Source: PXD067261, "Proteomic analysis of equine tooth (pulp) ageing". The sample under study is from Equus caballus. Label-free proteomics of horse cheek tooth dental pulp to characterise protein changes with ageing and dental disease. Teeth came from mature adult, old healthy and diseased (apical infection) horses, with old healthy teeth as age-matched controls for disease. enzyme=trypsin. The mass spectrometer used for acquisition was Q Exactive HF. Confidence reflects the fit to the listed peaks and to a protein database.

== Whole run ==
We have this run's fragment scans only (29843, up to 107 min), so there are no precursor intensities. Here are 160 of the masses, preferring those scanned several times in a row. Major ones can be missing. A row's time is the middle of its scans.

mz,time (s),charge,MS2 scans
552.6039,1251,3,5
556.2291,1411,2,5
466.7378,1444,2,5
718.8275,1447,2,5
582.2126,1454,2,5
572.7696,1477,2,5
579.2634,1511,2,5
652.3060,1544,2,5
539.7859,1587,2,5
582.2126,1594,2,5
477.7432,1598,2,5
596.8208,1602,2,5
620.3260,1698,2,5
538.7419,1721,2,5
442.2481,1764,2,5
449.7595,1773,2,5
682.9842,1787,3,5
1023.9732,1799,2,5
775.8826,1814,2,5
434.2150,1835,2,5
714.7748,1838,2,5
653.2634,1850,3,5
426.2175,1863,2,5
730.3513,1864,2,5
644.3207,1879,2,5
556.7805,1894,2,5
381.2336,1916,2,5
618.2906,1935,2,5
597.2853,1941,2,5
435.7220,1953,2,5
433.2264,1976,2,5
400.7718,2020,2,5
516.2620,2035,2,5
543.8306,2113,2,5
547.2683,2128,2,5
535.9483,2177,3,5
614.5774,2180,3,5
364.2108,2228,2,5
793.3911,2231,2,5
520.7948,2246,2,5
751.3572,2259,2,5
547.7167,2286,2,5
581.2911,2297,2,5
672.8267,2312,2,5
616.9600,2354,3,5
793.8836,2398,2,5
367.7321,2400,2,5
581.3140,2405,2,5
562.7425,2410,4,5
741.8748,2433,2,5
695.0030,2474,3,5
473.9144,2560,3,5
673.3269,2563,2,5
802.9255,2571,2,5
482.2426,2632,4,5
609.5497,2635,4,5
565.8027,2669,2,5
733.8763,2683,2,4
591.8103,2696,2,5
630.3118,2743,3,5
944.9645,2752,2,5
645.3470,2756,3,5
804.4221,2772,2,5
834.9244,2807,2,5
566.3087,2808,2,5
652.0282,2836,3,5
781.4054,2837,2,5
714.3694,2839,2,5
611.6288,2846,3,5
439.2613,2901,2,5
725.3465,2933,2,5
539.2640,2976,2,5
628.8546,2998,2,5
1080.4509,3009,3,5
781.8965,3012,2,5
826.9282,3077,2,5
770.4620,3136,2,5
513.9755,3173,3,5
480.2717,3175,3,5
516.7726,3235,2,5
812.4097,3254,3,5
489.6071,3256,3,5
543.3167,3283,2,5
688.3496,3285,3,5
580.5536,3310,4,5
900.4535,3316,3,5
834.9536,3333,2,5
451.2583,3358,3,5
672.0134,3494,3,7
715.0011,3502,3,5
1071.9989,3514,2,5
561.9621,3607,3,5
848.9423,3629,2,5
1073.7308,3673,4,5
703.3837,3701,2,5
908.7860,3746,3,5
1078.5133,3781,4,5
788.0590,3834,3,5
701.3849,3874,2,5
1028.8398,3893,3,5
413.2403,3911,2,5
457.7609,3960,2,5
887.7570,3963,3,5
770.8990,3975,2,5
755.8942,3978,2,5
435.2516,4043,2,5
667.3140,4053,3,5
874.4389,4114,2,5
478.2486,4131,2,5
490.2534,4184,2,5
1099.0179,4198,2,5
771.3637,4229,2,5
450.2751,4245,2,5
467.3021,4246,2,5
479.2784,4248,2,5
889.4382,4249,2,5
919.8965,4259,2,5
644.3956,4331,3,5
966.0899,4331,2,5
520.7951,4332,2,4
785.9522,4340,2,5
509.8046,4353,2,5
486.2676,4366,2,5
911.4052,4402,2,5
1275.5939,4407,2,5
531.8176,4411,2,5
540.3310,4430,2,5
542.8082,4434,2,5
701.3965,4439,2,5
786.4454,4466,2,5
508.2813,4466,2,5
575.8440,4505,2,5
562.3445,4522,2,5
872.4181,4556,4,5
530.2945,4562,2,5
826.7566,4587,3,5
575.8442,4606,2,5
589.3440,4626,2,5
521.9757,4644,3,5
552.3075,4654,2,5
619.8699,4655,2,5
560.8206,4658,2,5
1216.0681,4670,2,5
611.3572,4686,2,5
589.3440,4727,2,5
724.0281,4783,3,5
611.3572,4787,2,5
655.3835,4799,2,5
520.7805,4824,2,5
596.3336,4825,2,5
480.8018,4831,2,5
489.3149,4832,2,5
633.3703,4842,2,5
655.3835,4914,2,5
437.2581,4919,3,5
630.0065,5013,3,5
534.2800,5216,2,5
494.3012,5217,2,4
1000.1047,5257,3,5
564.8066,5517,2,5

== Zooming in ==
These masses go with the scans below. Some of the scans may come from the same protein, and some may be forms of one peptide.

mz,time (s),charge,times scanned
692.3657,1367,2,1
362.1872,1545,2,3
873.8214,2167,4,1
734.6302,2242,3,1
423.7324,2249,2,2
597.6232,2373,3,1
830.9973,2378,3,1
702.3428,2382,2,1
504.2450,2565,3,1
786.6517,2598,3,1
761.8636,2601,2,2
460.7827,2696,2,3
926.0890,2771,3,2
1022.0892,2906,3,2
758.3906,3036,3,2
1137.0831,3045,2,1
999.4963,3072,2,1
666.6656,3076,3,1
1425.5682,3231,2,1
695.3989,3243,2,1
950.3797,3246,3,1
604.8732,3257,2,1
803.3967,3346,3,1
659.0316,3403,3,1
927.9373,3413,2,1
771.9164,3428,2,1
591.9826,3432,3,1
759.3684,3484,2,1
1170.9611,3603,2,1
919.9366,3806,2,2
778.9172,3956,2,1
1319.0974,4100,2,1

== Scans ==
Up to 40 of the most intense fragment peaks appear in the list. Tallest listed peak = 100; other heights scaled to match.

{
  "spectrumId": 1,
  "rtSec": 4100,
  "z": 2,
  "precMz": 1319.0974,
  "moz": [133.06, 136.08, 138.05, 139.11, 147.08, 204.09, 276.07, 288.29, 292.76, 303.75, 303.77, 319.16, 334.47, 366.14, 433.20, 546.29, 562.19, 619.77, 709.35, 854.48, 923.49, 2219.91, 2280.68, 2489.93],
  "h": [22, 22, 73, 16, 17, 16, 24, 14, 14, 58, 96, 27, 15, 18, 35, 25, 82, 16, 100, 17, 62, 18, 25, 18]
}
Putative peptide: DC[Carbamidomethyl]SQAMLNGDTTSGLYTIYLNGDK
How sure: good, 90%
Protein: Tenascin (TNC, A0A3Q2HD92)
What each peak is:
| m/z | ion |
|---|---|
| 319.16 | y3 |
| 433.20 | y4 |
| 546.29 | y5 |
| 709.35 | y6 |
| 923.49 | y8 |
| 276.07 | b2 |
| 562.19 | b5 |
| 136.08 | imm. Y |

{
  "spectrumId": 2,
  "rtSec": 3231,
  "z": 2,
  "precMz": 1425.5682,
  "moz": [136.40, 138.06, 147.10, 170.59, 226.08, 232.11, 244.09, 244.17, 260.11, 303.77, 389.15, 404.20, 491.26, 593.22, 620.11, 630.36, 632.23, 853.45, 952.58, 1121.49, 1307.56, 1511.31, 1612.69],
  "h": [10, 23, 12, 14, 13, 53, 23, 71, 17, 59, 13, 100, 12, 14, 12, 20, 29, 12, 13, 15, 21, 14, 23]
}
Putative peptide: C[Carbamidomethyl]VENEC[Carbamidomethyl]VC[Carbamidomethyl]DAGFTGEDC[Carbamidomethyl]SELIC[Carbamidomethyl]PK via the M+1 peak
How sure: good, 90%
Protein: Tenascin (TNC, A0A3Q2HD92)
What each peak is:
| m/z | ion |
|---|---|
| 244.17 | y2 |
| 404.20 | y3 |
| 630.36 | y5 |
| 1121.49 | y9 |
| 1307.56 | y11 |
| 1612.69 | y14 |
| 260.11 | b2 |
| 389.15 | b3 |
| 632.23 | b5 |
| 232.11 | a2 |
| 226.08 | int EN-H2O |
| 244.09 | int EN |

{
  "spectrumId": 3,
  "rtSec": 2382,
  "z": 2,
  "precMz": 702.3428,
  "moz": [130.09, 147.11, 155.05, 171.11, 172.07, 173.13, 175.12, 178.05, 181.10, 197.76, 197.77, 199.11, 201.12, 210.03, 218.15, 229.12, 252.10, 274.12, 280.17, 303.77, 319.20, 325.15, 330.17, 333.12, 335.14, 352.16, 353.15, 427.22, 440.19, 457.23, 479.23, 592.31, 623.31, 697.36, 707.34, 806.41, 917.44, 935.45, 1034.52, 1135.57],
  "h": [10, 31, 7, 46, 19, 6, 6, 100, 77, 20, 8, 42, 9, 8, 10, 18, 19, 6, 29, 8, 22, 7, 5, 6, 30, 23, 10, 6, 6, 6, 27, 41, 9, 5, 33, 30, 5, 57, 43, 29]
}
Putative peptide: GNPTVEVDLC[Carbamidomethyl]TAK
How sure: good, 90%
Protein: phosphopyruvate hydratase (ENO2, A0A9L0RBK2)
What each peak is:
| m/z | ion |
|---|---|
| 147.11 | y1 |
| 218.15 | y2 |
| 319.20 | y3 |
| 479.23 | y4 |
| 592.31 | y5 |
| 707.34 | y6 |
| 806.41 | y7 |
| 935.45 | y8 |
| 1034.52 | y9 |
| 1135.57 | y10 |
| 172.07 | b2 |
| 130.09 | y1-NH3 |
| 201.12 | y2-NH3 |
| 917.44 | y8-H2O |
| 155.05 | b2-NH3 |
| 252.10 | b3-NH3 |
| 352.16 | b4-H2O |
| 353.15 | b4-NH3 |
| 171.11 | int PT-CO |
| 181.10 | int PT-H2O |
| 199.11 | int PT |
| 229.12 | int VE |
| 274.12 | int LC[Carbamidomethyl] |
| 330.17 | int TVE |
| 333.12 | int C[Carbamidomethyl]TA |
| 427.22 | int PTVE |
| 457.23 | int EVDL |

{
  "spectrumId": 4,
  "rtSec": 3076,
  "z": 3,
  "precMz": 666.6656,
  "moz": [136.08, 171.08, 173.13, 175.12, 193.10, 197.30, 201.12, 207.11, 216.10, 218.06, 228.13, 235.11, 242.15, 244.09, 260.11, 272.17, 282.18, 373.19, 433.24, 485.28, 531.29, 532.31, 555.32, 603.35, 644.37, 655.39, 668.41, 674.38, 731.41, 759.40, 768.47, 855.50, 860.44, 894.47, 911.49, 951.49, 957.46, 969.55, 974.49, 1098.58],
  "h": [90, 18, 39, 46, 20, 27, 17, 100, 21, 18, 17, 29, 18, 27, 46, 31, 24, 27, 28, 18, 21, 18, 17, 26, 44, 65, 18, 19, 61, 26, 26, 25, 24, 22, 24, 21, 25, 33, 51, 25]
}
Putative peptide: VC[Carbamidomethyl]LLGC[Carbamidomethyl]GVSTGYGAAVNTAK
How sure: good, 90%
Protein: Alcohol dehydrogenase class-3 (ADH5, P19854)
What each peak is:
| m/z | ion |
|---|---|
| 433.24 | y4 |
| 532.31 | y5 |
| 603.35 | y6 |
| 674.38 | y7 |
| 731.41 | y8 |
| 894.47 | y9 |
| 951.49 | y10 |
| 260.11 | b2 |
| 373.19 | b3 |
| 201.12 | y2-NH3 |
| 242.15 | int AAV |
| 136.08 | imm. Y |

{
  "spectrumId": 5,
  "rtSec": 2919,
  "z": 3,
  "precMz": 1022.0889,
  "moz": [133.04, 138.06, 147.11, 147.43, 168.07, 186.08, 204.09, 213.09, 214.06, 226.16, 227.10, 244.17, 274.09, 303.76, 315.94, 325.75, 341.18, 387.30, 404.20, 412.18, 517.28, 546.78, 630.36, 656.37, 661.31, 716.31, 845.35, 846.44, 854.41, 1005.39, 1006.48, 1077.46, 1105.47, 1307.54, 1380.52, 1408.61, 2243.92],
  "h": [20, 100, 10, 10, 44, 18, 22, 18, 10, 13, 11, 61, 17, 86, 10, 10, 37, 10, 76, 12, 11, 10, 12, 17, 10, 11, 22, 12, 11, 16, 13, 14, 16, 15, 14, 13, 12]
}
Putative peptide: GRC[Carbamidomethyl]VENEC[Carbamidomethyl]VC[Carbamidomethyl]DAGFTGEDC[Carbamidomethyl]SELIC[Carbamidomethyl]PK via the M+2 peak
How sure: good, 90%
Protein: Tenascin (TNC, A0A3Q2HD92)
What each peak is:
| m/z | ion |
|---|---|
| 147.11 | y1 |
| 244.17 | y2 |
| 404.20 | y3 |
| 517.28 | y4 |
| 630.36 | y5 |
| 846.44 | y7 |
| 1408.61 | y12 |
| 716.31 | b6 |
| 845.35 | b7 |
| 1005.39 | b8 |
| 226.16 | y2-H2O |
| 133.04 | imm. C(cam) |

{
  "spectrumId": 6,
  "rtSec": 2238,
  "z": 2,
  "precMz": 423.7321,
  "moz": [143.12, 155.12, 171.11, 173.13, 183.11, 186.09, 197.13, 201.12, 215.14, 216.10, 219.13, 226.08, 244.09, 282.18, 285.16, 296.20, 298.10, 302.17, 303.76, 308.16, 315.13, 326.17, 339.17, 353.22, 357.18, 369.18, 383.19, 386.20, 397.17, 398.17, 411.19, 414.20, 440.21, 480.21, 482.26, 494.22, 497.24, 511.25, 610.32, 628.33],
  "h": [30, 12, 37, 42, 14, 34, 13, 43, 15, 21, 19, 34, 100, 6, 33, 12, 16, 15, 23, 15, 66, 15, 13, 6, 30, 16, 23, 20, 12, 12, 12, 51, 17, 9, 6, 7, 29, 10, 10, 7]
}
Putative peptide: VANEITVT
How sure: good, 95%
Protein: Lumican (LUM, A0A9L0T021)
What each peak is:
| m/z | ion |
|---|---|
| 219.13 | y2 |
| 171.11 | b2 |
| 285.16 | b3 |
| 414.20 | b4 |
| 628.33 | b6 |
| 201.12 | y2-H2O |
| 302.17 | y3-H2O |
| 397.17 | b4-NH3 |
| 610.32 | b6-H2O |
| 143.12 | a2 |
| 386.20 | a4 |
| 315.13 | int ANE |
| 339.17 | int NEI-H2O |
| 357.18 | int NEI |

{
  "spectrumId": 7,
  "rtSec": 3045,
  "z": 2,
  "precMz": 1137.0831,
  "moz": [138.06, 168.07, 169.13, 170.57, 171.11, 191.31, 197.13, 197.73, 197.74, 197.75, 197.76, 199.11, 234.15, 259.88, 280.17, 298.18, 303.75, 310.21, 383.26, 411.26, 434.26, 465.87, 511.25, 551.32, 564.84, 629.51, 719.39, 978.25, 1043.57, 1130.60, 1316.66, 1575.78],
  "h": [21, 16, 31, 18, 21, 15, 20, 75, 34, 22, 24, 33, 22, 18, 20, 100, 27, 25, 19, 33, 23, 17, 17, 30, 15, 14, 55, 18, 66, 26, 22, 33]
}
Putative peptide: TPVLSAEASTGESPNLGEVTVSK
How sure: good, 90%
Protein: Tenascin (TNC, A0A3Q2HD92)
What each peak is:
| m/z | ion |
|---|---|
| 234.15 | y2 |
| 434.26 | y4 |
| 719.39 | y7 |
| 1043.57 | y10 |
| 1130.60 | y11 |
| 1316.66 | y13 |
| 1575.78 | y16 |
| 199.11 | b2 |
| 298.18 | b3 |
| 411.26 | b4 |
| 280.17 | b3-H2O |
| 551.32 | b6-H2O |
| 171.11 | a2 |
| 383.26 | a4 |
| 169.13 | int PV-CO |
| 197.13 | int PV |
| 310.21 | int PVL |
| 511.25 | int PNLGE |

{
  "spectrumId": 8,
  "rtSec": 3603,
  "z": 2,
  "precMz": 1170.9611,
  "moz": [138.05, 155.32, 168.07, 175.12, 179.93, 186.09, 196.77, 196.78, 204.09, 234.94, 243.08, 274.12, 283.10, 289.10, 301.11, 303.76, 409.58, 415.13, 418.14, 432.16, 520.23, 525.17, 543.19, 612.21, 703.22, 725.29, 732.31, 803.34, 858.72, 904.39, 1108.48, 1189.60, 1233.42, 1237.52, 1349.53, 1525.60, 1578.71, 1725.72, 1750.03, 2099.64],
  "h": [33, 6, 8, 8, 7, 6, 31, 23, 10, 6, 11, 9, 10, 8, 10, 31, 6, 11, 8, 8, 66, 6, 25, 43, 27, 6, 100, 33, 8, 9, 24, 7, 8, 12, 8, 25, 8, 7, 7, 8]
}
Putative peptide: C[Pyro-carbamidomethyl]VDGQC[Carbamidomethyl]IC[Carbamidomethyl]QEGFTAPDC[Carbamidomethyl]GQR
How sure: fair, 75%
Protein: Tenascin (TNC, A0A3Q2HD92), if the peptide is right
What each peak is:
| m/z | ion |
|---|---|
| 175.12 | y1 |
| 520.23 | y4 |
| 732.31 | y6 |
| 803.34 | y7 |
| 904.39 | y8 |
| 1108.48 | y10 |
| 1237.52 | y11 |
| 1525.60 | y13 |
| 243.08 | b2 |
| 415.13 | b4 |
| 543.19 | b5 |
| 703.22 | b6 |
| 1233.42 | b10 |
| 525.17 | b5-H2O |
| 186.09 | int GQ |
| 274.12 | int C[Carbamidomethyl]I |
| 289.10 | int QC[Carbamidomethyl] |
| 301.11 | int DGQ |
| 418.14 | int C[Carbamidomethyl]QE |

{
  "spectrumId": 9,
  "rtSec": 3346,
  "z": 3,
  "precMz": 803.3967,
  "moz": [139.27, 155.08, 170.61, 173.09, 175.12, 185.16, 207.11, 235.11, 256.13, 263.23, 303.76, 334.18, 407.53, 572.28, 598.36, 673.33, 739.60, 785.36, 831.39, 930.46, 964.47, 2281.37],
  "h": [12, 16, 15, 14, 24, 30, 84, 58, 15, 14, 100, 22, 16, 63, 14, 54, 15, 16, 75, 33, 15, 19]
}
Putative peptide: SFVASNDESVATVGLVSATGPGGER via the M+1 peak
How sure: good, 85%
Protein: Plexin-B2 (PLXNB2, A0A3Q2HFV7)
What each peak is:
| m/z | ion |
|---|---|
| 175.12 | y1 |
| 572.28 | y6 |
| 673.33 | y7 |
| 831.39 | y9 |
| 930.46 | y10 |
| 235.11 | b2 |
| 334.18 | b3 |
| 207.11 | a2 |
| 155.08 | int GP |
| 173.09 | int AT |
| 256.13 | int TGP |

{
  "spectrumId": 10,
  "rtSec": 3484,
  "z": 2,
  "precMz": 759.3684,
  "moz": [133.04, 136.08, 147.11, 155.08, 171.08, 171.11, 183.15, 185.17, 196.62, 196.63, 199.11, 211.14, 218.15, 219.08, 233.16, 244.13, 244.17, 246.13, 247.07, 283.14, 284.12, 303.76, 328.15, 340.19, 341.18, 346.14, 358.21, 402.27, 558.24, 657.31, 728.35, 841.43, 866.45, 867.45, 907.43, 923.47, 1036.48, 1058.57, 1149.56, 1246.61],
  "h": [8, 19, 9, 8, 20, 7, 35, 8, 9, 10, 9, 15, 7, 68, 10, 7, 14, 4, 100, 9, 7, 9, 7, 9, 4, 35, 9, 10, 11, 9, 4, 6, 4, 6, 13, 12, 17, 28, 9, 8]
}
Putative peptide: DGVPLEFEC[Carbamidomethyl]INPK
How sure: firm, 99%
Protein: Copine-2 (CPNE2, A0A9L0SJC9)
What each peak is:
| m/z | ion |
|---|---|
| 147.11 | y1 |
| 244.17 | y2 |
| 358.21 | y3 |
| 907.43 | y7 |
| 1036.48 | y8 |
| 1149.56 | y9 |
| 1246.61 | y10 |
| 341.18 | y3-NH3 |
| 244.13 | a3 |
| 133.04 | imm. C(cam) |

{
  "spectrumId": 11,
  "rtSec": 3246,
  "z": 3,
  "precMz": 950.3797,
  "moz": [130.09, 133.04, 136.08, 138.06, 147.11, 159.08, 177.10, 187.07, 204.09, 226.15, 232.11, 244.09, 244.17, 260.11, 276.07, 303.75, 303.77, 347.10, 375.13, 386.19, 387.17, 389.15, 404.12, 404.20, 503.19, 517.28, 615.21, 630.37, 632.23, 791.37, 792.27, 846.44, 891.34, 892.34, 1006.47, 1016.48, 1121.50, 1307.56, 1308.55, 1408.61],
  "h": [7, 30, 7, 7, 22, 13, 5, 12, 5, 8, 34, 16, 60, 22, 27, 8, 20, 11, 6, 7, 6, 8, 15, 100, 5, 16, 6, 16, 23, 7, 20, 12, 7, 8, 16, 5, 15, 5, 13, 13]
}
Putative peptide: C[Carbamidomethyl]VENEC[Carbamidomethyl]VC[Carbamidomethyl]DAGFTGEDC[Carbamidomethyl]SELIC[Carbamidomethyl]PK
How sure: firm, 99%
Protein: Tenascin (TNC, A0A3Q2HD92)
What each peak is:
| m/z | ion |
|---|---|
| 147.11 | y1 |
| 244.17 | y2 |
| 404.20 | y3 |
| 517.28 | y4 |
| 630.37 | y5 |
| 846.44 | y7 |
| 1006.47 | y8 |
| 1121.50 | y9 |
| 1307.56 | y11 |
| 1408.61 | y12 |
| 260.11 | b2 |
| 389.15 | b3 |
| 503.19 | b4 |
| 632.23 | b5 |
| 792.27 | b6 |
| 891.34 | b7 |
| 130.09 | y1-NH3 |
| 226.15 | y2-H2O |
| 386.19 | y3-H2O |
| 387.17 | y3-NH3 |
| 615.21 | b5-NH3 |
| 133.04 | a1 |
| 232.11 | a2 |
| 159.08 | int TG |
| 187.07 | int DA |
| 244.09 | int EN |
| 276.07 | int C[Carbamidomethyl]D |
| 347.10 | int C[Carbamidomethyl]DA |
| 375.13 | int VC[Carbamidomethyl]D |
| 404.12 | int NEC[Carbamidomethyl] |
| 892.34 | b7 isotope |

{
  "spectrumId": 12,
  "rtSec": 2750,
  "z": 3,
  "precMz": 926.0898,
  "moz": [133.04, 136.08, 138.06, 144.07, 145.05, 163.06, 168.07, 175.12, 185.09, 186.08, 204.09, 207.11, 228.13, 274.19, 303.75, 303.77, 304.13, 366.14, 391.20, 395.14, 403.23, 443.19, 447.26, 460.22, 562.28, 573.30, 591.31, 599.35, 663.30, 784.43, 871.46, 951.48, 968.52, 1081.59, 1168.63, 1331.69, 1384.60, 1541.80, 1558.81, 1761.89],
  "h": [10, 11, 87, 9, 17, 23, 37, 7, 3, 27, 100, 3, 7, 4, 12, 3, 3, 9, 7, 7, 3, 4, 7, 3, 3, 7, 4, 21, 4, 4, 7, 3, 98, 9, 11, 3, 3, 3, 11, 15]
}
Putative peptide: LN[Glycan:HexNAc2Hex5]YSLPSGQPVEVR via the M+1 peak
How sure: good, 90%
Protein: Tenascin (TNC, A0A3Q2HD92)
What each peak is:
| m/z | ion |
|---|---|
| 175.12 | y1 |
| 274.19 | y2 |
| 403.23 | y3 |
| 599.35 | y5 |
| 784.43 | y7 |
| 871.46 | y8 |
| 968.52 | y9 |
| 1081.59 | y10 |
| 1168.63 | y11 |
| 1331.69 | y12 |
| 228.13 | b2 |
| 391.20 | b3 |
| 591.31 | b5 |
| 951.48 | y9-NH3 |
| 460.22 | b4-H2O |
| 573.30 | b5-H2O |
| 138.06 | oxonium HexNAc fragment |
| 144.07 | oxonium HexNAc fragment |
| 168.07 | oxonium HexNAc-2H2O |
| 186.08 | oxonium HexNAc-H2O |
| 204.09 | oxonium HexNAc |
| 366.14 | oxonium HexHexNAc |
| 1558.81 | Y0 |
| 1761.89 | Y1 |
| 185.09 | int PS |
| 136.08 | imm. Y |

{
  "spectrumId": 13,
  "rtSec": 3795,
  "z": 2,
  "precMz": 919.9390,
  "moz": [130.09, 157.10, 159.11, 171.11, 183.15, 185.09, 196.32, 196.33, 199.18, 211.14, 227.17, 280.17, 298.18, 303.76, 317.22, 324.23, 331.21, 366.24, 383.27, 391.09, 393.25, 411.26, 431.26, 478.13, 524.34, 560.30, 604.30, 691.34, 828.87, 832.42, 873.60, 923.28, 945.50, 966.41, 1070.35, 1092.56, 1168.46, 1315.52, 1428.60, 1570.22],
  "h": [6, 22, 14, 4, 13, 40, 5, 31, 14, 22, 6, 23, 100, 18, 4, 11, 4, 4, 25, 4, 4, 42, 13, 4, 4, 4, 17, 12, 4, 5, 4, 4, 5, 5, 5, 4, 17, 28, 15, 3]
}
Putative peptide: SPLIIFSDC[Carbamidomethyl]DMENAVK
How sure: firm, 99%
Protein: 4-trimethylaminobutyraldehyde dehydrogenase (A0A9L0S1T3)
What each peak is:
| m/z | ion |
|---|---|
| 317.22 | y3 |
| 431.26 | y4 |
| 560.30 | y5 |
| 691.34 | y6 |
| 966.41 | y8 |
| 1168.46 | y10 |
| 1315.52 | y11 |
| 1428.60 | y12 |
| 185.09 | b2 |
| 298.18 | b3 |
| 411.26 | b4 |
| 524.34 | b5 |
| 130.09 | y1-NH3 |
| 280.17 | b3-H2O |
| 393.25 | b4-H2O |
| 157.10 | a2 |
| 383.27 | a4 |
| 171.11 | int AV |
| 183.15 | int PL-CO |
| 199.18 | int LI-CO |
| 211.14 | int PL |
| 227.17 | int LI |
| 324.23 | int PLI |
| 391.09 | int DC[Carbamidomethyl]D |
| 478.13 | int SDC[Carbamidomethyl]D |

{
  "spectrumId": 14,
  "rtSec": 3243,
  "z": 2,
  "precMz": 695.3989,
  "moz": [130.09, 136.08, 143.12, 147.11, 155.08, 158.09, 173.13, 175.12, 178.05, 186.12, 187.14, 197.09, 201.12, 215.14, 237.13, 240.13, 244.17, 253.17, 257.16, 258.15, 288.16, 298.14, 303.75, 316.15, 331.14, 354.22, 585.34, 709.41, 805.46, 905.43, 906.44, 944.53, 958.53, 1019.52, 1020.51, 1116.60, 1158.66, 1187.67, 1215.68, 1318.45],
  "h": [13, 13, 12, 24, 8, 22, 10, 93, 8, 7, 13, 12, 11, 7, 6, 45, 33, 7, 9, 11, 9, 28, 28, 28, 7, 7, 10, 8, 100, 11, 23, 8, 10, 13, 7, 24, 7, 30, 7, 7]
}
Putative peptide: VTDLRYGTIPVR
How sure: good, 90%
Protein: Arylacetamide deacetylase like 3 (AADACL3, A0A9L0TA67)
What each peak is:
| m/z | ion |
|---|---|
| 175.12 | y1 |
| 805.46 | y7 |
| 201.12 | b2 |
| 316.15 | b3 |
| 585.34 | b5 |
| 1116.60 | b10 |
| 1215.68 | b11 |
| 158.09 | y1-NH3 |
| 257.16 | y2-NH3 |
| 354.22 | y3-NH3 |
| 944.53 | y8-NH3 |
| 298.14 | b3-H2O |
| 173.13 | a2 |
| 288.16 | a3 |
| 1187.67 | a11 |
| 187.14 | int TI-CO |
| 215.14 | int TI |
| 136.08 | imm. Y |

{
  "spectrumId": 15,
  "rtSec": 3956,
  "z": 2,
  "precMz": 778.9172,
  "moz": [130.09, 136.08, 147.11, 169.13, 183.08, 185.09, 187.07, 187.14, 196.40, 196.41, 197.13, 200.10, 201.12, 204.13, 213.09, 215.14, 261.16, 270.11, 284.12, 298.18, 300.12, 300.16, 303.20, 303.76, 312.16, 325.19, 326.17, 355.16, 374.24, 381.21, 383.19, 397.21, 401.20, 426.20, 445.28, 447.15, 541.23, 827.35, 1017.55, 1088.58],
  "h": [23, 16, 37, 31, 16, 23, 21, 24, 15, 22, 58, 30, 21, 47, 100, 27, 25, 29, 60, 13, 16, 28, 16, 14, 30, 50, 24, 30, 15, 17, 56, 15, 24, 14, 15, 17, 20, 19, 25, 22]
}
Putative peptide: no peptide assigned

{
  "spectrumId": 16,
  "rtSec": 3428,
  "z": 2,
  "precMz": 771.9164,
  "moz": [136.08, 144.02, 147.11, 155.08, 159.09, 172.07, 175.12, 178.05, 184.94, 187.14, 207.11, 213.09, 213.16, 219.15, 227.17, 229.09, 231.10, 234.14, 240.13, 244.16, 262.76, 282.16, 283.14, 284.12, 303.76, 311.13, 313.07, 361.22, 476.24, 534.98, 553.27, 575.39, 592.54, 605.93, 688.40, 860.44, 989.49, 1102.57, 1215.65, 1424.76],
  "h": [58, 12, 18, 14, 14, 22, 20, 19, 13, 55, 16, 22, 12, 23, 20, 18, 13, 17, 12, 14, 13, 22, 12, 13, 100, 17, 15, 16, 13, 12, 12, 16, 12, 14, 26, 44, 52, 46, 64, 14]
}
Putative peptide: GNGVLLEGDLVDVSR
How sure: good, 90%
Protein: Arpin (ARPIN, F6W2Q3)
What each peak is:
| m/z | ion |
|---|---|
| 175.12 | y1 |
| 361.22 | y3 |
| 476.24 | y4 |
| 688.40 | y6 |
| 860.44 | y8 |
| 989.49 | y9 |
| 1102.57 | y10 |
| 1215.65 | y11 |
| 172.07 | b2 |
| 229.09 | b3 |
| 311.13 | b4-NH3 |

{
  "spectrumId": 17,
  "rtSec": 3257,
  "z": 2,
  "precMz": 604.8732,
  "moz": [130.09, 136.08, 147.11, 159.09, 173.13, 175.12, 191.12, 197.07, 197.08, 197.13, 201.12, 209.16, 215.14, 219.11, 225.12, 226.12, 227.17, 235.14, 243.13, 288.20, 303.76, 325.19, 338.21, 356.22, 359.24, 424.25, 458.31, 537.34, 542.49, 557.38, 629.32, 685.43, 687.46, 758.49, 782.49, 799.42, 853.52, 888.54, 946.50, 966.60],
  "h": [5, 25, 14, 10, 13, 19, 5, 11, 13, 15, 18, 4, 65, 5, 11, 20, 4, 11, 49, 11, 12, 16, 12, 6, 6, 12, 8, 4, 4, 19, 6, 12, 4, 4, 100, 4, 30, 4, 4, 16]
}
Putative peptide: ELLAPQVVLAR
How sure: firm, 98%
Protein: Alpha-mannosidase (MAN2B1, A0A3Q2L4I6)
What each peak is:
| m/z | ion |
|---|---|
| 175.12 | y1 |
| 359.24 | y3 |
| 458.31 | y4 |
| 557.38 | y5 |
| 685.43 | y6 |
| 782.49 | y7 |
| 853.52 | y8 |
| 966.60 | y9 |
| 243.13 | b2 |
| 356.22 | b3 |
| 225.12 | b2-H2O |
| 338.21 | b3-H2O |
| 215.14 | a2 |
| 226.12 | int PQ |
| 227.17 | int LL |
| 325.19 | int PQV |
| 424.25 | int PQVV |
| 537.34 | int PQVVL |

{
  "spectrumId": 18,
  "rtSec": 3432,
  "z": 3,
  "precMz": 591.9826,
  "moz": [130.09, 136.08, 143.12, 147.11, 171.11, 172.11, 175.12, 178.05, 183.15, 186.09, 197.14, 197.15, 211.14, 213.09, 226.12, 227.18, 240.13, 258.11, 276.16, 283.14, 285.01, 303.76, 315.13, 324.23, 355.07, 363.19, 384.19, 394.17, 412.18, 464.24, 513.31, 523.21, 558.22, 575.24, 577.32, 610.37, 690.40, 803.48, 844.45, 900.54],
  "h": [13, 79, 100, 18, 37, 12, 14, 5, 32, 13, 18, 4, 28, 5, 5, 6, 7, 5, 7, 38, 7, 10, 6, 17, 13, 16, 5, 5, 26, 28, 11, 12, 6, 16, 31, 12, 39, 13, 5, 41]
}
Putative peptide: GLEPGQEYPILLTSEK
How sure: firm, 99%
Protein: Tenascin (TNC, A0A3Q2HD92)
What each peak is:
| m/z | ion |
|---|---|
| 147.11 | y1 |
| 276.16 | y2 |
| 363.19 | y3 |
| 464.24 | y4 |
| 577.32 | y5 |
| 690.40 | y6 |
| 803.48 | y7 |
| 900.54 | y8 |
| 171.11 | b2 |
| 130.09 | y1-NH3 |
| 143.12 | a2 |
| 183.15 | int PI-CO |
| 186.09 | int GQ |
| 211.14 | int PI |
| 227.18 | int IL |
| 258.11 | int QE |
| 283.14 | int PGQ |
| 315.13 | int GQE |
| 324.23 | int PIL |
| 412.18 | int EPGQ |
| 575.24 | int PGQEY |
| 136.08 | imm. Y |

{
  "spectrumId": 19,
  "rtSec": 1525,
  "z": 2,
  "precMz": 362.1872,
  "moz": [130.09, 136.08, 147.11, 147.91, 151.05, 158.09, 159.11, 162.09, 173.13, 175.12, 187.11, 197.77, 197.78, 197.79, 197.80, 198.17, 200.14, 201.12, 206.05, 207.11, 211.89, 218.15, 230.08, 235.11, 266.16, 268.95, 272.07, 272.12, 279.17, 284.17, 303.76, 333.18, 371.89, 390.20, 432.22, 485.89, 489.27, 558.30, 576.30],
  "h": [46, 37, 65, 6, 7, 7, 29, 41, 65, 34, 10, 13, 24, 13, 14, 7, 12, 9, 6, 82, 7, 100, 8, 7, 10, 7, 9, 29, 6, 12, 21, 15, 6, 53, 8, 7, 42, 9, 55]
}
Putative peptide: FSVGDAK
How sure: firm, 99%
Protein: Tenascin (TNC, A0A3Q2HD92)
What each peak is:
| m/z | ion |
|---|---|
| 147.11 | y1 |
| 218.15 | y2 |
| 333.18 | y3 |
| 390.20 | y4 |
| 489.27 | y5 |
| 576.30 | y6 |
| 235.11 | b2 |
| 130.09 | y1-NH3 |
| 200.14 | y2-H2O |
| 201.12 | y2-NH3 |
| 207.11 | a2 |
| 159.11 | int SV-CO |
| 187.11 | int SV |
| 272.12 | int VGD |

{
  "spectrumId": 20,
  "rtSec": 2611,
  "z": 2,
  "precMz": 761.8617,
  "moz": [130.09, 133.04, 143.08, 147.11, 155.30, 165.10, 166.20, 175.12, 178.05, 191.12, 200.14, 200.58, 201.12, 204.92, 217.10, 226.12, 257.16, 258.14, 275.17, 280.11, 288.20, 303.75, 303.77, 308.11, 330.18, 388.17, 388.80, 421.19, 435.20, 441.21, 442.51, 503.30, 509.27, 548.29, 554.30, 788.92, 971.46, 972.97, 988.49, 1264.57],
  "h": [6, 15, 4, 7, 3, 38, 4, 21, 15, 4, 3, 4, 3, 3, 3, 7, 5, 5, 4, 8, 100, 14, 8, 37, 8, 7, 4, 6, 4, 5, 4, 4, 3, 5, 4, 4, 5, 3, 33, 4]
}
Putative peptide: FC[Carbamidomethyl]LNPQTNLC[Carbamidomethyl]QK
How sure: firm, 99%
Protein: Alcohol dehydrogenase class-3 (ADH5, P19854)
What each peak is:
| m/z | ion |
|---|---|
| 147.11 | y1 |
| 275.17 | y2 |
| 435.20 | y3 |
| 548.29 | y4 |
| 988.49 | y8 |
| 308.11 | b2 |
| 421.19 | b3 |
| 130.09 | y1-NH3 |
| 257.16 | y2-H2O |
| 258.14 | y2-NH3 |
| 971.46 | y8-NH3 |
| 280.11 | a2 |
| 388.17 | int C[Carbamidomethyl]LN |
| 441.21 | int NPQT |
| 554.30 | int PQTNL |
| 133.04 | imm. C(cam) |

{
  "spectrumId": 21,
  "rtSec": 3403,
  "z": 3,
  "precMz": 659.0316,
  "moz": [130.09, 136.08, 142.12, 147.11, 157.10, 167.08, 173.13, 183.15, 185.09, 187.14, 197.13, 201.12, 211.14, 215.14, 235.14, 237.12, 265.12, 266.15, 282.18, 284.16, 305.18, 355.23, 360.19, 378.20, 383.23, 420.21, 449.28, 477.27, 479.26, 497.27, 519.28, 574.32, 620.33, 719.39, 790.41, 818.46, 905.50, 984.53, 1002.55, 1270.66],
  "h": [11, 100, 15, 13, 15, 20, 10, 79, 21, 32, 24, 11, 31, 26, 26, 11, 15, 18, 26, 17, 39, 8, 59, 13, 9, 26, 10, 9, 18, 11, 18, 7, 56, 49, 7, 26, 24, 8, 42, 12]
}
Putative peptide: ITYVPIAGGTPSVVTVDGTK
How sure: firm, 99%
Protein: Tenascin (TNC, A0A3Q2HD92)
What each peak is:
| m/z | ion |
|---|---|
| 147.11 | y1 |
| 305.18 | y3 |
| 420.21 | y4 |
| 519.28 | y5 |
| 620.33 | y6 |
| 719.39 | y7 |
| 818.46 | y8 |
| 905.50 | y9 |
| 1002.55 | y10 |
| 215.14 | b2 |
| 378.20 | b3 |
| 477.27 | b4 |
| 574.32 | b5 |
| 130.09 | y1-NH3 |
| 984.53 | y10-H2O |
| 1270.66 | y14-H2O |
| 197.13 | b2-H2O |
| 360.19 | b3-H2O |
| 187.14 | a2 |
| 449.28 | a4 |
| 157.10 | int PS-CO |
| 167.08 | int PS-H2O |
| 173.13 | int VT-CO |
| 183.15 | int PI-CO |
| 185.09 | int PS |
| 201.12 | int VT |
| 211.14 | int PI |
| 237.12 | int TY-CO |
| 265.12 | int TY |
| 266.15 | int PSV-H2O |
| 282.18 | int PIA |
| 284.16 | int PSV |
| 383.23 | int PSVV |
| 497.27 | int PIAGGT |
| 136.08 | imm. Y |

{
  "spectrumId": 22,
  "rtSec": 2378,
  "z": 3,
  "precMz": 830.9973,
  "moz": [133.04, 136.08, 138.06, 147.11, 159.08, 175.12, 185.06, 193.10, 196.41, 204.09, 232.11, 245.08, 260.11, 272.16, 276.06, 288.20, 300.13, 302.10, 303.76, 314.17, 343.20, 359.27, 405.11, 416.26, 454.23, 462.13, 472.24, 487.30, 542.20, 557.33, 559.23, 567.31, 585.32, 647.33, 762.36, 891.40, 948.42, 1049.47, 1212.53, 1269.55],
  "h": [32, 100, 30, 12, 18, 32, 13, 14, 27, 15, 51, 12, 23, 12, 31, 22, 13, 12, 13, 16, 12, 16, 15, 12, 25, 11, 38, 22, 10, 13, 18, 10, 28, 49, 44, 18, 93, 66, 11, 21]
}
Putative peptide: C[Carbamidomethyl]VNGQC[Carbamidomethyl]VC[Carbamidomethyl]DEGYTGEDC[Carbamidomethyl]AQLR
How sure: firm, 99%
Protein: Tenascin (TNC, A0A3Q2HD92)
What each peak is:
| m/z | ion |
|---|---|
| 175.12 | y1 |
| 288.20 | y2 |
| 416.26 | y3 |
| 487.30 | y4 |
| 647.33 | y5 |
| 762.36 | y6 |
| 891.40 | y7 |
| 948.42 | y8 |
| 1049.47 | y9 |
| 1212.53 | y10 |
| 1269.55 | y11 |
| 260.11 | b2 |
| 559.23 | b5 |
| 542.20 | b5-NH3 |
| 133.04 | a1 |
| 232.11 | a2 |
| 159.08 | int TG |
| 245.08 | int DE |
| 276.06 | int C[Carbamidomethyl]D |
| 300.13 | int NGQ |
| 302.10 | int DEG |
| 405.11 | int C[Carbamidomethyl]DE |
| 462.13 | int C[Carbamidomethyl]DEG |
| 136.08 | imm. Y |

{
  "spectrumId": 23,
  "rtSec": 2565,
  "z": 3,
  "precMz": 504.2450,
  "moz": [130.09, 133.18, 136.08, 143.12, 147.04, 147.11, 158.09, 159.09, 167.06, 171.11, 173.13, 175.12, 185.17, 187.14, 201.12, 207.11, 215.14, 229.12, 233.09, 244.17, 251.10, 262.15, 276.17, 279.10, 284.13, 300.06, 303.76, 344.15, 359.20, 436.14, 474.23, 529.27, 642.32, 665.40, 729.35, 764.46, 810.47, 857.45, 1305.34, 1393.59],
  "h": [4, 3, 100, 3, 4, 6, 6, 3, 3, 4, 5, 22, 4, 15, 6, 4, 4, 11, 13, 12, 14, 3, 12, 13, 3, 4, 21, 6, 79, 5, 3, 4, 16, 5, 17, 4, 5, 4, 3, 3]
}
Putative peptide: YDLDFKSPADPSR
How sure: firm, 99%
Protein: phosphopyruvate hydratase (ENO2, A0A9L0RBK2)
What each peak is:
| m/z | ion |
|---|---|
| 175.12 | y1 |
| 262.15 | y2 |
| 359.20 | y3 |
| 474.23 | y4 |
| 642.32 | y6 |
| 729.35 | y7 |
| 857.45 | y8 |
| 279.10 | b2 |
| 158.09 | y1-NH3 |
| 251.10 | a2 |
| 201.12 | int DL-CO |
| 229.12 | int DL |
| 276.17 | int FK |
| 284.13 | int PAD |
| 344.15 | int DLD |
| 136.08 | imm. Y |

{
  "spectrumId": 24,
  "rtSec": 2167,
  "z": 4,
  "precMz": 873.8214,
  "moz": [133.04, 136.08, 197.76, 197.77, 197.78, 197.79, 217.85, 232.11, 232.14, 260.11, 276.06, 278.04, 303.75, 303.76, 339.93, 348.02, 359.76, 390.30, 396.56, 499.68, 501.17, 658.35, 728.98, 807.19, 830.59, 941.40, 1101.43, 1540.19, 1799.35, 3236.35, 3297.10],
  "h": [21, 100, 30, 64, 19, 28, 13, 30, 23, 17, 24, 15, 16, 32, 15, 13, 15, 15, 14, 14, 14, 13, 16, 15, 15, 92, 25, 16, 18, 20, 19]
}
Putative peptide: C[Carbamidomethyl]VDGQC[Carbamidomethyl]EC[Carbamidomethyl]DDGYTGADC[Carbamidomethyl]GELQC[Carbamidomethyl]PNGC[Carbamidomethyl]SGHGR via the M+1 peak
How sure: tentative, 60%
Protein: Tenascin (TNC, A0A3Q2HD92), if the peptide is right
What each peak is:
| m/z | ion |
|---|---|
| 232.14 | y2 |
| 941.40 | y9 |
| 1101.43 | y10 |
| 260.11 | b2 |
| 133.04 | a1 |
| 232.11 | a2 |
| 136.08 | imm. Y |

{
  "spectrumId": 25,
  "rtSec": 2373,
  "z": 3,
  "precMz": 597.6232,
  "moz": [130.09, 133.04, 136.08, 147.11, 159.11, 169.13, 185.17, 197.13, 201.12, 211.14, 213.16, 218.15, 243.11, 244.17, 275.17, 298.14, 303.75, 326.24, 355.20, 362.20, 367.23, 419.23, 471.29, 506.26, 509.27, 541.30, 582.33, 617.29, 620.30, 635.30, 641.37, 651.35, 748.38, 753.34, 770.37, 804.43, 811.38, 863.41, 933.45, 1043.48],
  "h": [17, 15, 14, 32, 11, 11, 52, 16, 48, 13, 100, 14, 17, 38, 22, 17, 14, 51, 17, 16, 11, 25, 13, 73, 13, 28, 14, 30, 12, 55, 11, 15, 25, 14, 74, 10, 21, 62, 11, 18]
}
Putative peptide: LPVGSQC[Carbamidomethyl]SVDLESGSGAK
How sure: firm, 99%
Protein: Tenascin (TNC, A0A3Q2HD92)
What each peak is:
| m/z | ion |
|---|---|
| 147.11 | y1 |
| 218.15 | y2 |
| 275.17 | y3 |
| 362.20 | y4 |
| 419.23 | y5 |
| 506.26 | y6 |
| 635.30 | y7 |
| 748.38 | y8 |
| 863.41 | y9 |
| 211.14 | b2 |
| 367.23 | b4 |
| 582.33 | b6 |
| 1043.48 | b10 |
| 130.09 | y1-NH3 |
| 201.12 | y2-NH3 |
| 617.29 | y7-H2O |
| 811.38 | b8-H2O |
| 169.13 | int PV-CO |
| 197.13 | int PV |
| 133.04 | imm. C(cam) |

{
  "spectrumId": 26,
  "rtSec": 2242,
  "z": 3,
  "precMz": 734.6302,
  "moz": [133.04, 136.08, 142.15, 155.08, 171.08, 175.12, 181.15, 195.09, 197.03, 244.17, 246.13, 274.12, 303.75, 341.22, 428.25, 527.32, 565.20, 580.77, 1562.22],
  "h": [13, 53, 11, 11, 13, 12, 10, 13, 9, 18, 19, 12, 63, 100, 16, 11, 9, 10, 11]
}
Putative peptide: C[Carbamidomethyl]IC[Carbamidomethyl]NEGYTGEDC[Carbamidomethyl]SEVSPPK
How sure: good, 90%
Protein: Tenascin (TNC, A0A3Q2HD92)
What each peak is:
| m/z | ion |
|---|---|
| 244.17 | y2 |
| 341.22 | y3 |
| 428.25 | y4 |
| 527.32 | y5 |
| 274.12 | b2 |
| 133.04 | a1 |
| 246.13 | a2 |
| 136.08 | imm. Y |

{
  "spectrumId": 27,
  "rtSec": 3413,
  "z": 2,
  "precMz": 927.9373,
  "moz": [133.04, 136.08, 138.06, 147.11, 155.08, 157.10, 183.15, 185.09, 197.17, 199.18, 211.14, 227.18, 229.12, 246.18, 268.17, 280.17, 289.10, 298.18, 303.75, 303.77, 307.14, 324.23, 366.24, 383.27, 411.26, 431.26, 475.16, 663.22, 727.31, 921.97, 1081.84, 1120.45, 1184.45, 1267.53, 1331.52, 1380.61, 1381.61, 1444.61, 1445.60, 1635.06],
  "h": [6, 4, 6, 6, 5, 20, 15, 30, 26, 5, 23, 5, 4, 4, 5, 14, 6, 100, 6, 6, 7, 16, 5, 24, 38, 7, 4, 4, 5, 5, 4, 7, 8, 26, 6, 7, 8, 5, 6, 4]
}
Relative to scan 13, this peptide measures about 16.00 Da heavier. Recurring here: that scan's b2, b3, b4 and y4. Shifted by that mass: that scan's y10 to 1184.45, y11 to 1331.52, y12 to 1444.61.
Putative peptide: SPLIIFSDC[Carbamidomethyl]DM[Oxidation]ENAVK
How sure: firm, 99%
Protein: 4-trimethylaminobutyraldehyde dehydrogenase (A0A9L0S1T3)
What each peak is:
| m/z | ion |
|---|---|
| 147.11 | y1 |
| 246.18 | y2 |
| 431.26 | y4 |
| 1184.45 | y10 |
| 1331.52 | y11 |
| 1444.61 | y12 |
| 185.09 | b2 |
| 298.18 | b3 |
| 411.26 | b4 |
| 1120.45 | y10-CH4SO |
| 1267.53 | y11-CH4SO |
| 1380.61 | y12-CH4SO |
| 280.17 | b3-H2O |
| 157.10 | a2 |
| 383.27 | a4 |
| 183.15 | int PL-CO |
| 199.18 | int LI-CO |
| 211.14 | int PL |
| 227.18 | int LI |
| 324.23 | int PLI |
| 133.04 | imm. C(cam) |
| 1381.61 | y12-CH4SO isotope |
| 1445.60 | y12 isotope |

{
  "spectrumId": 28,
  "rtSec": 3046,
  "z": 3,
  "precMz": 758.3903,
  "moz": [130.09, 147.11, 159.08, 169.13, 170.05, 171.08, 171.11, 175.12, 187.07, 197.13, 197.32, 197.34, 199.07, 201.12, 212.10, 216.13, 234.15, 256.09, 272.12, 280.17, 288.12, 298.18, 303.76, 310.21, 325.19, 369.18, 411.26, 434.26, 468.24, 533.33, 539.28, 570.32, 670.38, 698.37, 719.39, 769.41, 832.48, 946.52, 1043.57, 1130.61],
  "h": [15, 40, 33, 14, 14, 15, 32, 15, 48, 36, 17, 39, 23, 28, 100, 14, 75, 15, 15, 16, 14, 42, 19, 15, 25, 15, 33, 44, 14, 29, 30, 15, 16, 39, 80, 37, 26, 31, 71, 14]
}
Same neutral mass as scan 7, at another charge and at about the same time. Recurring here: that scan's b3, b4, y2, y4, y7, y10 and y11.
Putative peptide: TPVLSAEASTGESPNLGEVTVSK
How sure: firm, 99%
Protein: Tenascin (TNC, A0A3Q2HD92)
What each peak is:
| m/z | ion |
|---|---|
| 147.11 | y1 |
| 234.15 | y2 |
| 434.26 | y4 |
| 533.33 | y5 |
| 719.39 | y7 |
| 832.48 | y8 |
| 946.52 | y9 |
| 1043.57 | y10 |
| 1130.61 | y11 |
| 298.18 | b3 |
| 411.26 | b4 |
| 698.37 | b7 |
| 769.41 | b8 |
| 130.09 | y1-NH3 |
| 216.13 | y2-H2O |
| 280.17 | b3-H2O |
| 171.11 | a2 |
| 670.38 | a7 |
| 159.08 | int SA |
| 169.13 | int PV-CO |
| 187.07 | int GE |
| 197.13 | int PV |
| 201.12 | int LS |
| 212.10 | int PN |
| 272.12 | int AEA |
| 288.12 | int SAE |
| 310.21 | int PVL |
| 325.19 | int PNL |

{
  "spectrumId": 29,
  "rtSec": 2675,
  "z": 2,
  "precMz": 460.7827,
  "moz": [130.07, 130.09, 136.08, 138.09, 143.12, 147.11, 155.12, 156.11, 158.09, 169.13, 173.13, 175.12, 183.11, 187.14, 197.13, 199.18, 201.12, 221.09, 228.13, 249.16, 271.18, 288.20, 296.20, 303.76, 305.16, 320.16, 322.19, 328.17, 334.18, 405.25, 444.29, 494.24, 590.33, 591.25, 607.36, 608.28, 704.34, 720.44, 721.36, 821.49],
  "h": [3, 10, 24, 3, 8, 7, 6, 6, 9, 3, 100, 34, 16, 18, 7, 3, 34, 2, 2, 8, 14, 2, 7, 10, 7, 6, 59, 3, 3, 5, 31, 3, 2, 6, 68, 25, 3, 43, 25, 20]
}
Putative peptide: VTIYGVIR
How sure: firm, 99%
Protein: Tenascin (TNC, A0A3Q2HD92)
What each peak is:
| m/z | ion |
|---|---|
| 175.12 | y1 |
| 288.20 | y2 |
| 444.29 | y4 |
| 607.36 | y5 |
| 720.44 | y6 |
| 821.49 | y7 |
| 201.12 | b2 |
| 158.09 | y1-NH3 |
| 271.18 | y2-NH3 |
| 590.33 | y5-NH3 |
| 183.11 | b2-H2O |
| 296.20 | b3-H2O |
| 173.13 | a2 |
| 221.09 | int YG |
| 320.16 | int YGV |
| 334.18 | int IYG |
| 136.08 | imm. Y |

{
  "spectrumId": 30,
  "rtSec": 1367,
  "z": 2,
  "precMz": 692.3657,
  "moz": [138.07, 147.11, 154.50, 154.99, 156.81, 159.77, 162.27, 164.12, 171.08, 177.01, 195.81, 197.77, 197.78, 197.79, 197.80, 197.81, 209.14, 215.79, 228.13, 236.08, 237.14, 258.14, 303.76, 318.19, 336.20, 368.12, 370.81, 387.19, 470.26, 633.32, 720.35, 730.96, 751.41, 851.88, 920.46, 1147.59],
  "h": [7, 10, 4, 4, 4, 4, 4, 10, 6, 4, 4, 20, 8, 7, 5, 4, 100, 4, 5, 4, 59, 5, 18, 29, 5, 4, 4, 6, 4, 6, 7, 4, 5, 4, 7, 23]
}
Putative peptide: HVVQSLSTQQEK
How sure: firm, 99%
Protein: ATP synthase subunit b (ATP5PB, A0A9L0TAR1)
What each peak is:
| m/z | ion |
|---|---|
| 147.11 | y1 |
| 633.32 | y5 |
| 720.35 | y6 |
| 920.46 | y8 |
| 237.14 | b2 |
| 336.20 | b3 |
| 751.41 | b7 |
| 258.14 | y2-H2O |
| 387.19 | y3-NH3 |
| 318.19 | b3-H2O |
| 209.14 | a2 |
| 228.13 | int VQ |

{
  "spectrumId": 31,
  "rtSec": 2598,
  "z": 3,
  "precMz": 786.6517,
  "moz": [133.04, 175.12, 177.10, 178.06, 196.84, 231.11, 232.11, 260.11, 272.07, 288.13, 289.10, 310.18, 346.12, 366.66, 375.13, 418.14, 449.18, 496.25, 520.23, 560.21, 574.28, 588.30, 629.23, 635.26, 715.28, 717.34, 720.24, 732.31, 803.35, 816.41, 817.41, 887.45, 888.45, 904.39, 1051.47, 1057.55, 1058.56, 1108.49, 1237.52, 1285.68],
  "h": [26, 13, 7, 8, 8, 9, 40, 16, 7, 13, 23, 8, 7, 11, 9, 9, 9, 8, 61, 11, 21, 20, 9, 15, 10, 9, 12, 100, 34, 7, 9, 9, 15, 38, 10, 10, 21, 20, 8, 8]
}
Putative peptide: C[Carbamidomethyl]VDGQC[Carbamidomethyl]IC[Carbamidomethyl]QEGFTAPDC[Carbamidomethyl]GQR
How sure: firm, 99%
Protein: Tenascin (TNC, A0A3Q2HD92)
What each peak is:
| m/z | ion |
|---|---|
| 175.12 | y1 |
| 520.23 | y4 |
| 635.26 | y5 |
| 732.31 | y6 |
| 366.66 | y6++ |
| 803.35 | y7 |
| 904.39 | y8 |
| 1051.47 | y9 |
| 1108.49 | y10 |
| 1237.52 | y11 |
| 260.11 | b2 |
| 375.13 | b3 |
| 560.21 | b5 |
| 720.24 | b6 |
| 715.28 | y6-NH3 |
| 133.04 | a1 |
| 232.11 | a2 |
| 289.10 | int QC[Carbamidomethyl] |
| 346.12 | int GQC[Carbamidomethyl] |
| 418.14 | int C[Carbamidomethyl]QE |
Another precursor seems to contribute: GAGTGGLGLAVEGPSEAK, 2+, precursor 785.91. Ions: y6 588.30, y7 717.34, y8 816.41, y9 887.45, y11 1057.55

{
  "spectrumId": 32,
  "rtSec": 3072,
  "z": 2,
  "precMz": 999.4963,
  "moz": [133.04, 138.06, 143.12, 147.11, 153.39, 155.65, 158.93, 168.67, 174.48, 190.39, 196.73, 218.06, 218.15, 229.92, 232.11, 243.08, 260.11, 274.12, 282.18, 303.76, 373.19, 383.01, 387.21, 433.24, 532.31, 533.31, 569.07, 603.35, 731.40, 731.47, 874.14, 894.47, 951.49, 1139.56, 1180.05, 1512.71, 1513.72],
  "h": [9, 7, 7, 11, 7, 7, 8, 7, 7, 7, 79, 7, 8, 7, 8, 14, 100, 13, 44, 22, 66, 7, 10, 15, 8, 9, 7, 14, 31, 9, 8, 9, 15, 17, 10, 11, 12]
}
Same neutral mass as scan 4, in a different charge state and at about the same time. Shared peaks include that scan's b2, b3, y4, y5, y6, y8, y9 and y10.
Putative peptide: VC[Carbamidomethyl]LLGC[Carbamidomethyl]GVSTGYGAAVNTAK
How sure: firm, 99%
Protein: Alcohol dehydrogenase class-3 (ADH5, P19854)
What each peak is:
| m/z | ion |
|---|---|
| 147.11 | y1 |
| 218.15 | y2 |
| 433.24 | y4 |
| 532.31 | y5 |
| 603.35 | y6 |
| 731.40 | y8 |
| 894.47 | y9 |
| 951.49 | y10 |
| 1139.56 | y12 |
| 1512.71 | y16 |
| 260.11 | b2 |
| 373.19 | b3 |
| 232.11 | a2 |
| 218.06 | int GC[Carbamidomethyl] |
| 274.12 | int C[Carbamidomethyl]L |
| 387.21 | int C[Carbamidomethyl]LL |
| 133.04 | imm. C(cam) |
| 1513.72 | y16 isotope |

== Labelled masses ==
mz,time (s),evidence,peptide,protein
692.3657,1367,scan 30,HVVQSLSTQQEK,ATP5PB
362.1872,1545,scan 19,FSVGDAK,TNC
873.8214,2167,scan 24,C[Carbamidomethyl]VDGQC[Carbamidomethyl]EC[Carbamidomethyl]DDGYTGADC[Carbamidomethyl]GELQC[Carbamidomethyl]PNGC[Carbamidomethyl]SGHGR via the M+1 peak (uncertain),"TNC, if the peptide is right"
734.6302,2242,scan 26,C[Carbamidomethyl]IC[Carbamidomethyl]NEGYTGEDC[Carbamidomethyl]SEVSPPK,TNC
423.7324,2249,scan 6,VANEITVT,LUM
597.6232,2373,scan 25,LPVGSQC[Carbamidomethyl]SVDLESGSGAK,TNC
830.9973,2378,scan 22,C[Carbamidomethyl]VNGQC[Carbamidomethyl]VC[Carbamidomethyl]DEGYTGEDC[Carbamidomethyl]AQLR,TNC
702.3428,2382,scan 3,GNPTVEVDLC[Carbamidomethyl]TAK,ENO2
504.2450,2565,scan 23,YDLDFKSPADPSR,ENO2
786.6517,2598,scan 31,C[Carbamidomethyl]VDGQC[Carbamidomethyl]IC[Carbamidomethyl]QEGFTAPDC[Carbamidomethyl]GQR,TNC
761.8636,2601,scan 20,FC[Carbamidomethyl]LNPQTNLC[Carbamidomethyl]QK,ADH5
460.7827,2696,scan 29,VTIYGVIR,TNC
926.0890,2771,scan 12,LN[Glycan:HexNAc2Hex5]YSLPSGQPVEVR via the M+1 peak,TNC
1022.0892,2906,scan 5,GRC[Carbamidomethyl]VENEC[Carbamidomethyl]VC[Carbamidomethyl]DAGFTGEDC[Carbamidomethyl]SELIC[Carbamidomethyl]PK via the M+2 peak,TNC
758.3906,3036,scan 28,TPVLSAEASTGESPNLGEVTVSK,TNC
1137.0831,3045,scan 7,TPVLSAEASTGESPNLGEVTVSK,TNC
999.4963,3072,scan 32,VC[Carbamidomethyl]LLGC[Carbamidomethyl]GVSTGYGAAVNTAK,ADH5
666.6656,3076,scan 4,VC[Carbamidomethyl]LLGC[Carbamidomethyl]GVSTGYGAAVNTAK,ADH5
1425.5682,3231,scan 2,C[Carbamidomethyl]VENEC[Carbamidomethyl]VC[Carbamidomethyl]DAGFTGEDC[Carbamidomethyl]SELIC[Carbamidomethyl]PK via the M+1 peak,TNC
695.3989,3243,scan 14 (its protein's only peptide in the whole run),VTDLRYGTIPVR,AADACL3 (rests on one peptide)
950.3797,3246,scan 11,C[Carbamidomethyl]VENEC[Carbamidomethyl]VC[Carbamidomethyl]DAGFTGEDC[Carbamidomethyl]SELIC[Carbamidomethyl]PK,TNC
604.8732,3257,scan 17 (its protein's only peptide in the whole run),ELLAPQVVLAR,MAN2B1 (rests on one peptide)
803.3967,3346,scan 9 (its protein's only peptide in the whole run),SFVASNDESVATVGLVSATGPGGER via the M+1 peak,PLXNB2 (rests on one peptide)
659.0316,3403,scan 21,ITYVPIAGGTPSVVTVDGTK,TNC
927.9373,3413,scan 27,SPLIIFSDC[Carbamidomethyl]DM[Oxidation]ENAVK,4-trimethylaminobutyraldehyde dehydrogenase (A0A9L0S1T3)
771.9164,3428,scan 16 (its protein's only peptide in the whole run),GNGVLLEGDLVDVSR,ARPIN (rests on one peptide)
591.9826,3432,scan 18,GLEPGQEYPILLTSEK,TNC
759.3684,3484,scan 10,DGVPLEFEC[Carbamidomethyl]INPK,CPNE2
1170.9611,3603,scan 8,C[Pyro-carbamidomethyl]VDGQC[Carbamidomethyl]IC[Carbamidomethyl]QEGFTAPDC[Carbamidomethyl]GQR (uncertain),"TNC, if the peptide is right"
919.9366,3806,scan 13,SPLIIFSDC[Carbamidomethyl]DMENAVK,4-trimethylaminobutyraldehyde dehydrogenase (A0A9L0S1T3)
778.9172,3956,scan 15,not assigned,-
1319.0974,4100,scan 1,DC[Carbamidomethyl]SQAMLNGDTTSGLYTIYLNGDK,TNC

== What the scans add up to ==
- Scans 1, 2, 5, 7, 11, 12, 18, 19, 21, 22, 25, 26, 28, 29 and 31: 13 peptides of Tenascin (TNC, A0A3Q2HD92). These scans cover residues 58-75, 292-317, 418-438, 573-592, 609-627, 1017-1030, 1042-1057, 1142-1149, 1153-1175, 1925-1944, 2166-2189 and 2273-2279 of its 2384 residues. Scans 8 and 24 may belong here too.
- Scans 3 and 23: 2 peptides of phosphopyruvate hydratase (ENO2, A0A9L0RBK2). These scans cover residues 16-28 and 257-269 of its 539 residues.
- Scans 4, 20 and 32: 2 peptides of Alcohol dehydrogenase class-3 (ADH5, P19854). These scans cover residues 102-113 and 169-188 of its 374 residues.